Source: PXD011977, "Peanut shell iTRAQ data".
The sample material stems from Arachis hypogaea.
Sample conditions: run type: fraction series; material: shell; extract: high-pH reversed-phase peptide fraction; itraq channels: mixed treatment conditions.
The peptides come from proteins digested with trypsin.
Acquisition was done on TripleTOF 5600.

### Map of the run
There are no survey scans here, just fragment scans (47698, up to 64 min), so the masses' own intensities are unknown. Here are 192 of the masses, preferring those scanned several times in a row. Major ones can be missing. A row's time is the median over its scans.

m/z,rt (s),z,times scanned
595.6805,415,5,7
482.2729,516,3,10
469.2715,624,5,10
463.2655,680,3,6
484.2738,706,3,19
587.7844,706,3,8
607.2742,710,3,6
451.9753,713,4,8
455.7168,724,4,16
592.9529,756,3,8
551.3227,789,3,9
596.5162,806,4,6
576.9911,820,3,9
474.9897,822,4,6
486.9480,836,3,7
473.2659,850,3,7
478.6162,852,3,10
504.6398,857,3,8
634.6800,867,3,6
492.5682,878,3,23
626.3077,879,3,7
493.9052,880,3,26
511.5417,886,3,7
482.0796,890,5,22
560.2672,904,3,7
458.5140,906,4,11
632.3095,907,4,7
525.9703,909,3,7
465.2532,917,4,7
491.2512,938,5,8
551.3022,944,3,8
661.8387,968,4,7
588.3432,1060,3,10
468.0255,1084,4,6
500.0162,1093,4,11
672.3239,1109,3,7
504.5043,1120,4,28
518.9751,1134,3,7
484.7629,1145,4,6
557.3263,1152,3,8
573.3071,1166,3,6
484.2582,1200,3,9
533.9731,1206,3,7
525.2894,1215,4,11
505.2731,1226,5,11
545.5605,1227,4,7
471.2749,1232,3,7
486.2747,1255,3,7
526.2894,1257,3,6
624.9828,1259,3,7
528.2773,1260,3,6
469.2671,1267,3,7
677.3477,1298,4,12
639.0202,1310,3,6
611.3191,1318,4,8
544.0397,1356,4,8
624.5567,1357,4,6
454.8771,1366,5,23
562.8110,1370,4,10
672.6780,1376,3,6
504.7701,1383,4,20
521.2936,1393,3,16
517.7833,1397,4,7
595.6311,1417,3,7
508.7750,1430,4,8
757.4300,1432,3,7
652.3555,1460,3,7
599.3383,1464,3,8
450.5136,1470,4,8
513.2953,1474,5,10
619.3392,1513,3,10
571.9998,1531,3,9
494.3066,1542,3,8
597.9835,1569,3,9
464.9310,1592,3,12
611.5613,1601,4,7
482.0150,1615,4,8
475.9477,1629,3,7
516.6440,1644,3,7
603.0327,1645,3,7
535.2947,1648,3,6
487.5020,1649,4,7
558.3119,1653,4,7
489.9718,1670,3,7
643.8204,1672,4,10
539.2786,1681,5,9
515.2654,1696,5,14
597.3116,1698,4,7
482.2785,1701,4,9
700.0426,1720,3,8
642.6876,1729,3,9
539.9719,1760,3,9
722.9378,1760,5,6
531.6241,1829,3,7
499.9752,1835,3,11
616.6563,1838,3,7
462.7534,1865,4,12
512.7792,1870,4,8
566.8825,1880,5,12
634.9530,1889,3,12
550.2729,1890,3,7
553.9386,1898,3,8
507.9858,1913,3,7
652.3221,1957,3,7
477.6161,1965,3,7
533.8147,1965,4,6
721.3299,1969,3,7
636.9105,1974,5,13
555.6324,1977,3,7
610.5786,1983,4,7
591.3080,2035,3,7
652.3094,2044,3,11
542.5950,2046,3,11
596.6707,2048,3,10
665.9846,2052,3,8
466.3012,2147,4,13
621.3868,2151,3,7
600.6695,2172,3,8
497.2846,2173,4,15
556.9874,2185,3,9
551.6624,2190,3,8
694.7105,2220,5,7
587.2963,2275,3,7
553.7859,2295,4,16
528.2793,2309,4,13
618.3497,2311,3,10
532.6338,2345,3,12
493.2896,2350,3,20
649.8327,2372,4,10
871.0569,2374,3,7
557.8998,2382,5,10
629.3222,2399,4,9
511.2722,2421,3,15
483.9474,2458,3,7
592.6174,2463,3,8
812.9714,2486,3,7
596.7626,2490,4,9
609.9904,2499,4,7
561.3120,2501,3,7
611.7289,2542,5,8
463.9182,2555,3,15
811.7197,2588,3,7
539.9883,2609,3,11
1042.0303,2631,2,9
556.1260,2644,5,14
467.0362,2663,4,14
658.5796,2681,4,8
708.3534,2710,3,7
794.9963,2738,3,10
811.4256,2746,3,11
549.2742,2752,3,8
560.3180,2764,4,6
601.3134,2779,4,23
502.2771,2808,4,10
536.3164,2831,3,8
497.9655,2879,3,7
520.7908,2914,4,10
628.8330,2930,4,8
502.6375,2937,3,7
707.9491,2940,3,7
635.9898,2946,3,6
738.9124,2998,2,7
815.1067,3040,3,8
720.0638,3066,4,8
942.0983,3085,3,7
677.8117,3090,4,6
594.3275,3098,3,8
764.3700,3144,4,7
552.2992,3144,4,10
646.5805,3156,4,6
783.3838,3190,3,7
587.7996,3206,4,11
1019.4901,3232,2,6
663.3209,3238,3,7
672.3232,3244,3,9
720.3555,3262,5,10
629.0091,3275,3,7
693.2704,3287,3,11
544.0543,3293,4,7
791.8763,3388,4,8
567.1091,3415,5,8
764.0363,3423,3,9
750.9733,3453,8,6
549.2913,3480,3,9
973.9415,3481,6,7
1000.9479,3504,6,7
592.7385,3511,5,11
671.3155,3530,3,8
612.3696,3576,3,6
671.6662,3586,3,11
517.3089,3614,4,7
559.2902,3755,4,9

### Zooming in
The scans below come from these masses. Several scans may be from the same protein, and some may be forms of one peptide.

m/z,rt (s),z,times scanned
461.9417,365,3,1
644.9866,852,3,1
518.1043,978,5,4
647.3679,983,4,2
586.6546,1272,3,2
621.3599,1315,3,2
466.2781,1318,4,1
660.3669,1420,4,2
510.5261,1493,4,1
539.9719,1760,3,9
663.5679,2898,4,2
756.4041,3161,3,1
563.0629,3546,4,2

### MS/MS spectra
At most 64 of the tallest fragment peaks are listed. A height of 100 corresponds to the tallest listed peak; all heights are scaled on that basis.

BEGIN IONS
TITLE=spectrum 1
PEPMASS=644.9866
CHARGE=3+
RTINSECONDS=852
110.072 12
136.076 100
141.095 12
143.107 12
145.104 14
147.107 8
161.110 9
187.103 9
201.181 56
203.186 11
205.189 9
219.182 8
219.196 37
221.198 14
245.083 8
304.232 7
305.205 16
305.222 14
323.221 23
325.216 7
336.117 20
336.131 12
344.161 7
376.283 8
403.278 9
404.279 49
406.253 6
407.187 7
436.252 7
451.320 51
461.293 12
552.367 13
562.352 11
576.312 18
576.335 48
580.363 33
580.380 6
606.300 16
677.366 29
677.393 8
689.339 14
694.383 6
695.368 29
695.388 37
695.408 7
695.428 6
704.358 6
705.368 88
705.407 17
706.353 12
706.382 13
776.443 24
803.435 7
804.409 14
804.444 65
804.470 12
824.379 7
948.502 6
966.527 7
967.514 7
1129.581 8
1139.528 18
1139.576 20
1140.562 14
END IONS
Candidates, best first:
  (itraq8)-VGDEVYGDVN(deam)EK(itraq8) (confidence 98%)
Peak identities: 136.076 Y immonium; 245.083 internal DE; 336.117 internal YGD; 376.283 a1+; 404.279 b1+; 451.320 y1+; 461.293 b2+; 562.352 y2-H2O+; 576.335 b3+; 580.363 y2+; 606.300 y8-NH3++; 677.366 y3-H2O+; 695.388 y3+; 705.368 b4+; 706.382 b4+ M+1; 776.443 y4-H2O+; 804.444 b5+; 948.502 y6-H2O+; 966.527 y6+; 967.514 b6+; 1129.581 y7+; 1139.528 b8+

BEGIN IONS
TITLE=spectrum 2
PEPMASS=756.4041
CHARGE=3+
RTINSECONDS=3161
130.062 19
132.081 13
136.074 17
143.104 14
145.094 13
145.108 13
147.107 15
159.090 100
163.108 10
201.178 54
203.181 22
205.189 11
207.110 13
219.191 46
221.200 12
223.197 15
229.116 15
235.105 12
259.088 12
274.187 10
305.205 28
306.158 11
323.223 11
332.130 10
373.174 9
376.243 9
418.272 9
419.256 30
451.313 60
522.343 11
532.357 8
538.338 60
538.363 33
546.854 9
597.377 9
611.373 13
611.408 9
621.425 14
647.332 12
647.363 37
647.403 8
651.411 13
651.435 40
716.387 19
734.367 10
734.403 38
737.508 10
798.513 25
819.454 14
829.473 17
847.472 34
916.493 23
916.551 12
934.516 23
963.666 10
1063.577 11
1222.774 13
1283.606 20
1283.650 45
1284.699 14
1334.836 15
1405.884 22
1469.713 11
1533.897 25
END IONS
Candidates, best first:
  (itraq8)-NLDSISFSDWFISK(itraq8) (confidence 99%)
Peak identities: 159.090 W immonium; 207.110 internal SF-CO; 229.116 internal LD; 235.105 internal SF; 419.256 b1+; 451.313 y1+; 532.357 b2+; 538.338 y2+; 647.363 b3+; 651.435 y3+; 716.387 b4-H2O+; 734.403 b4+; 798.513 y4+; 829.473 b5-H2O+; 847.472 b5+; 916.493 b6-H2O+; 934.516 b6+; 1063.577 b7-H2O+; 1283.650 b9+; 1469.713 b10+

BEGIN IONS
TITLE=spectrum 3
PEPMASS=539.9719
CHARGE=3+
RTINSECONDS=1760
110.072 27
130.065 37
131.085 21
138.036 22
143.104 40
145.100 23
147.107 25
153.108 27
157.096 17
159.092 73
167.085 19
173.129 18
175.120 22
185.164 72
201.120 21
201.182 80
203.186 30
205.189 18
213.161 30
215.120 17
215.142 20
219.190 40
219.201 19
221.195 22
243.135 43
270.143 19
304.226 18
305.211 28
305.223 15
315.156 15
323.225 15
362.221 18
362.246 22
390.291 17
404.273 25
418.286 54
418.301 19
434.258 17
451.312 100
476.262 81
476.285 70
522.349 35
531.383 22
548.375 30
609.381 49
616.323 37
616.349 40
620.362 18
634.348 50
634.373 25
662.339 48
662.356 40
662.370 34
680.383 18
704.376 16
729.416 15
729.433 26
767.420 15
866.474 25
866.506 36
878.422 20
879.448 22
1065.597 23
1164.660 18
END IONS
Candidates, best first:
  (itraq8)-GNWFSLSAK(itraq8) (confidence 99%)
Peak identities: 159.092 W immonium; 305.211 whole tag; 362.246 b1+; 451.312 y1+; 476.285 b2+; 522.349 y2+; 609.381 y3+; 620.362 y8-NH3++; 634.373 a3+; 662.356 b3+; 878.422 b5-H2O+; 879.448 b5-NH3+

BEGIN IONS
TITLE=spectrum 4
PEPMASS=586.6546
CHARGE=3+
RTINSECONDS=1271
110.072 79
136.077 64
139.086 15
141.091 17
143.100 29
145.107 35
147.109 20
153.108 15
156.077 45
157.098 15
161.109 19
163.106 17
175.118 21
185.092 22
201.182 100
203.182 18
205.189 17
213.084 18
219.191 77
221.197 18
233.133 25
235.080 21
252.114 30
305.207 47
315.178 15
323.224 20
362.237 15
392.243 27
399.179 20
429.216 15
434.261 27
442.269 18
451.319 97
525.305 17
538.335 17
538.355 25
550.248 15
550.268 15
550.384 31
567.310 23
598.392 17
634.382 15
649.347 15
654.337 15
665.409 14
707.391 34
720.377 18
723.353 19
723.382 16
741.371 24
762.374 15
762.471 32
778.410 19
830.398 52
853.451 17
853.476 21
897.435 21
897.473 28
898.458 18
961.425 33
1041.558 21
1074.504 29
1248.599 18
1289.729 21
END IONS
Candidates, best first:
  (itraq8)-FDSSVGVPDVK(itraq8) (confidence 99%)
Peak identities: 305.207 whole tag; 451.319 y1+; 550.384 y2+; 567.310 b2+; 654.337 b3+; 665.409 y3+; 723.353 b4-H2O+; 741.371 b4+; 762.471 y4+; 897.473 b6+

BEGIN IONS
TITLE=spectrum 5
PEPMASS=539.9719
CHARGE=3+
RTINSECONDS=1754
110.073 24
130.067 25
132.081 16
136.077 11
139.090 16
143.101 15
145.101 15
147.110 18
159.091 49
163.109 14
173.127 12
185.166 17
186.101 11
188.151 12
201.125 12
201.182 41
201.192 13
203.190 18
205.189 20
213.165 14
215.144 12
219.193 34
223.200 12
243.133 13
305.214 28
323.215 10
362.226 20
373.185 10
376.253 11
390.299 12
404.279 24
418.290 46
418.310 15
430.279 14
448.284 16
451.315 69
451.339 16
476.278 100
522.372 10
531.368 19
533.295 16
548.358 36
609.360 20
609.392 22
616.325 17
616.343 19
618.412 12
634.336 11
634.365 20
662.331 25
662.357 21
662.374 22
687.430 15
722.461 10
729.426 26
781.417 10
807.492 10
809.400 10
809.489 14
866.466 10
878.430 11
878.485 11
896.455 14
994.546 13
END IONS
The same precursor as scan 3 and at about the same time. Shared peaks include that scan's b2+, b3+, y1+ and y3+.
Candidates, best first:
  (itraq8)-GNWFSLSAK(itraq8) (confidence 99%)
Peak identities: 159.091 W immonium; 305.214 whole tag; 362.226 b1+; 448.284 a2+; 451.315 y1+; 476.278 b2+; 522.372 y2+; 609.392 y3+; 634.365 a3+; 662.357 b3+; 722.461 y4+; 781.417 a4+; 809.400 b4+; 809.489 y5+; 878.430 b5-H2O+; 896.455 b5+

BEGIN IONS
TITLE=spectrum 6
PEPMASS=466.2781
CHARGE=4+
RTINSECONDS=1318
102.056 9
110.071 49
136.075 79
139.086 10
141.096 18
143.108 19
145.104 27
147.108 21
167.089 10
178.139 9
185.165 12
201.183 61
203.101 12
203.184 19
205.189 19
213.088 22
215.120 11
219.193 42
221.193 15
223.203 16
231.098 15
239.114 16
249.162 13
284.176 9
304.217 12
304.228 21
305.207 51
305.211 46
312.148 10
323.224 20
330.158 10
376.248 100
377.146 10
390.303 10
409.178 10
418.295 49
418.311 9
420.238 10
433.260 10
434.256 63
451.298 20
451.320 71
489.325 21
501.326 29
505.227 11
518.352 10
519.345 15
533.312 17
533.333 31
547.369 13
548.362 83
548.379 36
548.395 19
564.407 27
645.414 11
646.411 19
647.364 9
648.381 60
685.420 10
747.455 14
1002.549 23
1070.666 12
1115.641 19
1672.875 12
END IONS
Candidates, best first:
  (itraq8)-LTEVLTDTHPK(itraq8) (confidence 99%)
Peak identities: 102.056 E immonium; 110.071 H immonium; 305.211 whole tag; 390.303 a1+; 418.295 b1+; 451.320 y1+; 501.326 b2-H2O+; 519.345 b2+; 548.379 y2+; 648.381 b3+; 685.420 y3+; 747.455 b4+; 1002.549 y6+; 1115.641 y7+

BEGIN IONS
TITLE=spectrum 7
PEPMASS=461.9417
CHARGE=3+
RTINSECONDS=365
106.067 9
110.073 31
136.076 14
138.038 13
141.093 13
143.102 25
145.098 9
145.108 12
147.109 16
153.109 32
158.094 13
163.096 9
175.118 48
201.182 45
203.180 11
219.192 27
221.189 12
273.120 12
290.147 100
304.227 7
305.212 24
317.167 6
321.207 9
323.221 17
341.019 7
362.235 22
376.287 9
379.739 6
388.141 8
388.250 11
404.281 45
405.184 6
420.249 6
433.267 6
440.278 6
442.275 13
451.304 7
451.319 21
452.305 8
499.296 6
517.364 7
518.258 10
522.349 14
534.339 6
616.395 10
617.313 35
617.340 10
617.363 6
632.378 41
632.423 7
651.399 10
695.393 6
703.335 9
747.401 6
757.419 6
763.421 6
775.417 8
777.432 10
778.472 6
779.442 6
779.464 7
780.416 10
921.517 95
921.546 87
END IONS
Candidates, best first: no peptide assigned

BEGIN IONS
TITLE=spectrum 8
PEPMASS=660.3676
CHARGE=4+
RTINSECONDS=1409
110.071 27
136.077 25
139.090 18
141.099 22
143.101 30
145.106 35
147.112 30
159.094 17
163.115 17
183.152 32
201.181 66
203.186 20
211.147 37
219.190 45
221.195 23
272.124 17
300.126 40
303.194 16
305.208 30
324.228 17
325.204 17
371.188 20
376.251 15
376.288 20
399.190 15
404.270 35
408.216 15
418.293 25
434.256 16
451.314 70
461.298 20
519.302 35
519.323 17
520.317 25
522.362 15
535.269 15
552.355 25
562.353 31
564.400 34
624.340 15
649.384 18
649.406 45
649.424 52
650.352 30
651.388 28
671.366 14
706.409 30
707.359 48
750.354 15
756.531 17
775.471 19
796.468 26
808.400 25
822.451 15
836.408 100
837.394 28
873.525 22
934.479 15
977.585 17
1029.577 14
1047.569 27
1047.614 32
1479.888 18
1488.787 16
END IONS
Candidates, best first:
  (itraq8)-VDMGEPILK(itraq8)PSDVPTK(itraq8) (confidence 99%)
Peak identities: 305.208 whole tag; 324.228 internal PIL; 325.204 y3++; 376.288 a1+; 399.190 internal PSDV; 404.270 b1+; 451.314 y1+; 519.302 b2+; 552.355 y2+; 649.424 y3+; 650.352 b3+; 707.359 b4+; 756.531 internal PILK(itraq8); 796.468 b9++; 808.400 a5+; 836.408 b5+; 1029.577 y7-H2O+; 1047.614 y7+; 1479.888 y8+

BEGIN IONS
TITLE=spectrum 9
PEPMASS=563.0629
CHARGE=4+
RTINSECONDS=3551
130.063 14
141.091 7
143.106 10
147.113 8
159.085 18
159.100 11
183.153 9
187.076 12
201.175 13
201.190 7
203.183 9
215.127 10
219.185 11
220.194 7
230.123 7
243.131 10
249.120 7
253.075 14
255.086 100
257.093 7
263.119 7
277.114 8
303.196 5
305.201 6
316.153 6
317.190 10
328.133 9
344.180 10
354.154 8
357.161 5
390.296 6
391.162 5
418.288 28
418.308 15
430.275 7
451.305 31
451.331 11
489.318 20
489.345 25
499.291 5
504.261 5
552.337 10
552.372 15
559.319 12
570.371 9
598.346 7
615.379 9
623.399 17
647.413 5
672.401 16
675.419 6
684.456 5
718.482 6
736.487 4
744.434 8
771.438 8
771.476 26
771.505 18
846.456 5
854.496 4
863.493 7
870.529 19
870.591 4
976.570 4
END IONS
Candidates, best first:
  (itraq8)-LAWSTLFENFLATK(itraq8) (confidence 99%)
Peak identities: 303.196 y3-H2O++; 390.296 a1+; 391.162 internal FEN; 418.288 b1+; 451.331 y1+; 489.345 b2+; 499.291 y6++; 552.372 y2+; 623.399 y3+; 647.413 a3+; 675.419 b3+; 718.482 y4-H2O+; 736.487 y4+; 744.434 y10++; 863.493 b5+; 976.570 b6+

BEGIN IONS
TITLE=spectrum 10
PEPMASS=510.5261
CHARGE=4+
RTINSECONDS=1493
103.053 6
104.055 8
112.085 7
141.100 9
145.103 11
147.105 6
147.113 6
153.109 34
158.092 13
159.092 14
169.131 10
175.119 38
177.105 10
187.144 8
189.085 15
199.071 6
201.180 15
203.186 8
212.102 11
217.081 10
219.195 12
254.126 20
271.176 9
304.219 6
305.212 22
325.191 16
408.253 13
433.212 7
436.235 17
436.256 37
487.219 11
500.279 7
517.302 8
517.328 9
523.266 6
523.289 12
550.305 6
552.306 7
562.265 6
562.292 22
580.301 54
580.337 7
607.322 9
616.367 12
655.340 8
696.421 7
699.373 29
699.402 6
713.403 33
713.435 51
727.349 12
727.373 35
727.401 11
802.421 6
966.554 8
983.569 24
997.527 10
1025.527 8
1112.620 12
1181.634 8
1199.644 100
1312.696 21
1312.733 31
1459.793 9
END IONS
Candidates, best first:
  (itraq8)-MSGFLSENRPVQTLR (confidence 99%)
Peak identities: 104.055 M immonium; 112.085 R-NH3 immonium; 158.092 y1-NH3+; 175.119 y1+; 189.085 internal SE-CO; 199.071 internal SE-H2O; 217.081 internal SE; 271.176 y2-NH3+; 305.212 whole tag; 325.191 internal PVQ; 408.253 a1+; 436.256 b1+; 487.219 internal SENR; 500.279 y4-NH3+; 517.302 y4+; 523.289 b2+; 552.306 a3+; 562.292 b3-H2O+; 580.301 b3+; 616.367 y5+; 655.340 b9-NH3++; 696.421 y6-NH3+; 699.373 a4+; 713.435 y6+; 727.373 b4+; 802.421 y14++; 966.554 y8-NH3+; 983.569 y8+; 1112.620 y9+; 1181.634 y10-H2O+; 1199.644 y10+; 1312.733 y11+; 1459.793 y12+

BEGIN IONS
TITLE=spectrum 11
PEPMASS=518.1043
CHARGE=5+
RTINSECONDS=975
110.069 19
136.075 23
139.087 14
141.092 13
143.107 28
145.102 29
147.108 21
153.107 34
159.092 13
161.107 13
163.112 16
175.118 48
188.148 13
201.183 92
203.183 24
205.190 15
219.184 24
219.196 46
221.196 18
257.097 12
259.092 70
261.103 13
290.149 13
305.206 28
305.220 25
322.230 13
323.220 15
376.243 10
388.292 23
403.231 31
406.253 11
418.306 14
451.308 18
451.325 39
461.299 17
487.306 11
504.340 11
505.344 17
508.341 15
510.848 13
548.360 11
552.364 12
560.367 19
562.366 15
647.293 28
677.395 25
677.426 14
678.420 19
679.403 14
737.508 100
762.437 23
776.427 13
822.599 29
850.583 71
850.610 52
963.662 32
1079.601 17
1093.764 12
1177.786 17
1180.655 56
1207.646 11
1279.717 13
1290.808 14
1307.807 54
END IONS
Candidates, best first:
  (itraq8)-K(itraq8)LLGTGEVTK(itraq8)EDIDR (confidence 99%)
Peak identities: 175.118 y1+; 290.149 y2+; 403.231 y3+; 510.848 b4++; 552.364 b5-H2O++; 647.293 y5+; 737.508 b1+; 822.599 a2+; 850.610 b2+; 963.662 b3+; 1079.601 y6+; 1180.655 y7+; 1279.717 y8+; 1290.808 b7-NH3+; 1307.807 b7+

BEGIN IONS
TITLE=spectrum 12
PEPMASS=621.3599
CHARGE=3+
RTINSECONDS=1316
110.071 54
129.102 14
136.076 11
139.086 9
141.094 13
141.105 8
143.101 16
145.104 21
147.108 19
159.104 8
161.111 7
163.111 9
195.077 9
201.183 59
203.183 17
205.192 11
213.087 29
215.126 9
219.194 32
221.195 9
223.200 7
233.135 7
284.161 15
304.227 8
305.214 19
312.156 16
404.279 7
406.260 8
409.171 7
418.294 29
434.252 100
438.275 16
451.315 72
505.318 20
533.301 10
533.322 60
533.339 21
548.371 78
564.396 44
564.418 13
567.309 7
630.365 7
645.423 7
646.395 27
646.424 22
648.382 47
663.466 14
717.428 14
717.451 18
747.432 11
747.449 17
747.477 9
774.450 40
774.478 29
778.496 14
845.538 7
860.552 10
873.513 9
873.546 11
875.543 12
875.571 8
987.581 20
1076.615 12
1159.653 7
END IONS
Same neutral mass as scan 6, at another charge and at about the same time. Recurring here: that scan's b1+, b3+, b4+, y1+ and y2+.
Candidates, best first:
  (itraq8)-LTEVLTDTHPK(itraq8) (confidence 99%)
Peak identities: 110.071 H immonium; 305.214 whole tag; 418.294 b1+; 451.315 y1+; 548.371 y2+; 630.365 b3-H2O+; 648.382 b3+; 747.449 b4+; 1076.615 b7+; 1159.653 b8-H2O+

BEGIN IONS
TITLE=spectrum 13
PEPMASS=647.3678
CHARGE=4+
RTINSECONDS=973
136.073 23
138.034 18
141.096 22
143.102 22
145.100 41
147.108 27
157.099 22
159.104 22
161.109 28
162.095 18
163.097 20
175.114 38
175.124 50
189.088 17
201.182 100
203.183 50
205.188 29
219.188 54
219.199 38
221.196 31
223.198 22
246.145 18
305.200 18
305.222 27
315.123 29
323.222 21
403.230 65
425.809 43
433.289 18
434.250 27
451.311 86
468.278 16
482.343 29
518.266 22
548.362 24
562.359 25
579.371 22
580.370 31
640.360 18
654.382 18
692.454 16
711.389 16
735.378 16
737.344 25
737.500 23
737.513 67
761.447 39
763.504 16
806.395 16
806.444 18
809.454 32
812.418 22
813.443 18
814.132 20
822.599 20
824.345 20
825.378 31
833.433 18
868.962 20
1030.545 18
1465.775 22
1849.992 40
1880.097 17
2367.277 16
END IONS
The same neutral mass as scan 11, in a different charge state and at about the same time. Recurring here: scan 11's b1+, y1+ and y3+.
Candidates, best first:
  (itraq8)-K(itraq8)LLGTGEVTK(itraq8)EDIDR (confidence 99%)
Peak identities: 175.124 y1+; 403.230 y3+; 425.809 b2++; 482.343 b3++; 518.266 y4+; 640.360 y8++; 737.513 b1+; 812.418 y12++; 822.599 a2+; 868.962 y13++; 1465.775 y10+; 1849.992 y14+

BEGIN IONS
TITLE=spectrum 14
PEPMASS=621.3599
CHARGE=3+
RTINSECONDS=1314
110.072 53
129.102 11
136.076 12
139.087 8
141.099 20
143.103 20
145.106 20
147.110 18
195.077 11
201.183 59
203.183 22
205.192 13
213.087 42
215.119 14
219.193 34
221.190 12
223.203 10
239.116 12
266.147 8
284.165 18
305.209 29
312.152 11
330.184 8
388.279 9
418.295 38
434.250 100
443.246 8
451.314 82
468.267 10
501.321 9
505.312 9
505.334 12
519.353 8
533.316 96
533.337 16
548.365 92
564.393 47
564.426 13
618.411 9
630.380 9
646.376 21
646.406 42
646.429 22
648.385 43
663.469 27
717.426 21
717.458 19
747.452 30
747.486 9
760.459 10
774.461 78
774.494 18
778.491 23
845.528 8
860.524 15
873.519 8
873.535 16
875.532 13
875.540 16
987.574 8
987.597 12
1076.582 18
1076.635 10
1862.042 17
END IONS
Same precursor as scan 12 and at about the same time. The peaks in common include that scan's b1+, b3+, b4+, b7+, y1+ and y2+.
Candidates, best first:
  (itraq8)-LTEVLTDTHPK(itraq8) (confidence 99%)
Peak identities: 110.072 H immonium; 305.209 whole tag; 418.295 b1+; 443.246 internal TEVL; 451.314 y1+; 501.321 b2-H2O+; 519.353 b2+; 548.365 y2+; 630.380 b3-H2O+; 648.385 b3+; 747.452 b4+; 860.524 b5+; 1076.635 b7+

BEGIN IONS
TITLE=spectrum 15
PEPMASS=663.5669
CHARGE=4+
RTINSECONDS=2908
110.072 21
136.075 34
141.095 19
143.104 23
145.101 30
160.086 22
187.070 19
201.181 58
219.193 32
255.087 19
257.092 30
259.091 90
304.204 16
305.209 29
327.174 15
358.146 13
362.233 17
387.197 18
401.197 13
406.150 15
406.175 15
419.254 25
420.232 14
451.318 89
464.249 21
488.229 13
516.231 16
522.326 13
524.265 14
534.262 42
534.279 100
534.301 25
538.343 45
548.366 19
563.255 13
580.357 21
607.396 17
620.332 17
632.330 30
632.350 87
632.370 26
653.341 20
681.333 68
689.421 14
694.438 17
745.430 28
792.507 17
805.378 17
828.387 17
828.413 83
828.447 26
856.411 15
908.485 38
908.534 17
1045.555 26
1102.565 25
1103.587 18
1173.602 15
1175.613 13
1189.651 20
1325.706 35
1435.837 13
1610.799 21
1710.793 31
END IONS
Candidates, best first:
  (itraq8)-NDFFITGESYAGHYIPAFAAR (confidence 99%)
Peak identities: 110.072 H immonium; 136.075 Y immonium; 305.209 whole tag; 358.146 internal GHY; 387.197 internal PAFA; 401.197 internal ITGE; 419.254 b1+; 464.249 y4+; 534.279 b2+; 632.350 y6+; 653.341 a3+; 681.333 b3+; 745.430 y7+; 805.378 y15++; 828.413 b4+; 908.485 y8+; 1045.555 y9+; 1102.565 y10+; 1103.587 y10+ M+1; 1173.602 y11+; 1710.793 y16+

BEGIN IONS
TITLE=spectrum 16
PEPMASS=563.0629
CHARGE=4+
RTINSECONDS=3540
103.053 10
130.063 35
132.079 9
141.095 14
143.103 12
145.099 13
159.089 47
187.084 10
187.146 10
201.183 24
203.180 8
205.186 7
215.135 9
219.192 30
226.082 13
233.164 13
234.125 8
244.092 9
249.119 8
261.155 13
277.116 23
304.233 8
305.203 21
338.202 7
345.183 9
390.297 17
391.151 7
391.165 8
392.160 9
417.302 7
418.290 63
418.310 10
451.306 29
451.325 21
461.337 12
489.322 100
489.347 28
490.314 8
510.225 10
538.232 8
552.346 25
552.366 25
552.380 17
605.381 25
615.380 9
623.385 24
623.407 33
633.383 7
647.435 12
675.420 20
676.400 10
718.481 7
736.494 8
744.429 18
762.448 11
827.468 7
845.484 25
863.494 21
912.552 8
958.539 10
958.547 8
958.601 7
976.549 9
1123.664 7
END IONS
Same precursor as scan 9 and at about the same time. Recurring here: scan 9's b1+, b3+, b5+, y1+, y2+, y3+, y4+ and y10++.
Candidates, best first:
  (itraq8)-LAWSTLFENFLATK(itraq8) (confidence 99%)
Peak identities: 159.089 W immonium; 226.082 internal EN-H2O; 244.092 internal EN; 277.116 internal FE; 390.297 a1+; 391.165 internal FEN; 418.290 b1+; 451.325 y1+; 461.337 a2+; 489.322 b2+; 490.314 y6-H2O++; 538.232 internal FENF; 552.366 y2+; 605.381 y3-H2O+; 623.407 y3+; 647.435 a3+; 675.420 b3+; 718.481 y4-H2O+; 736.494 y4+; 744.429 y10++; 762.448 b4+; 845.484 b5-H2O+; 863.494 b5+; 958.547 b6-H2O+; 1123.664 b7+

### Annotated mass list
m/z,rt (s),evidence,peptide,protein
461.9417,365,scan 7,unassigned,-
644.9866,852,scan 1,(itraq8)-VGDEVYGDVN(deam)EK(itraq8),Enoyl reductase (ER) domain-containing protein (A0A444ZV87)
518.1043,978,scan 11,(itraq8)-K(itraq8)LLGTGEVTK(itraq8)EDIDR,"2-oxoglutarate dehydrogenase, mitochondrial (A0A445DAD3)"
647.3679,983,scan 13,(itraq8)-K(itraq8)LLGTGEVTK(itraq8)EDIDR,"2-oxoglutarate dehydrogenase, mitochondrial (A0A445DAD3)"
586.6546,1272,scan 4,(itraq8)-FDSSVGVPDVK(itraq8),Enoyl reductase (ER) domain-containing protein (A0A444ZV87)
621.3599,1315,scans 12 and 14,(itraq8)-LTEVLTDTHPK(itraq8),TOG domain-containing protein (A0A445CP60)
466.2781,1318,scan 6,(itraq8)-LTEVLTDTHPK(itraq8),TOG domain-containing protein (A0A445CP60)
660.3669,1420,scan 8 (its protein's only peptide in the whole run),(itraq8)-VDMGEPILK(itraq8)PSDVPTK(itraq8),diaminopimelate epimerase (A0A445CJF2) (rests on one peptide)
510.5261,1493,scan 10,(itraq8)-MSGFLSENRPVQTLR,"2-oxoglutarate dehydrogenase, mitochondrial (A0A445DAD3)"
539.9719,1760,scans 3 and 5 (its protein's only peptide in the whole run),(itraq8)-GNWFSLSAK(itraq8),SUN domain-containing protein (A0A445AZH4) (rests on one peptide)
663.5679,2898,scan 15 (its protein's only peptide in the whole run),(itraq8)-NDFFITGESYAGHYIPAFAAR,Carboxypeptidase (A0A445EDI6) (rests on one peptide)
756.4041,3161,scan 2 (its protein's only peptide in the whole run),(itraq8)-NLDSISFSDWFISK(itraq8),Zeta-carotene desaturase (A0A445BJQ8) (rests on one peptide)
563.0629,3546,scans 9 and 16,(itraq8)-LAWSTLFENFLATK(itraq8),"2-oxoglutarate dehydrogenase, mitochondrial (A0A445DAD3)"

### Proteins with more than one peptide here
- Scans 1 and 4: 2 peptides of Enoyl reductase (ER) domain-containing protein (Ahy_B03g062760, A0A444ZV87). These scans cover residues 93-103 and 159-170 of its 385 residues.
- Scans 9, 10, 11, 13 and 16: 3 peptides of 2-oxoglutarate dehydrogenase, mitochondrial (Ahy_A04g017206, A0A445DAD3). These scans cover residues 184-198, 252-265 and 541-555 of its 1051 residues.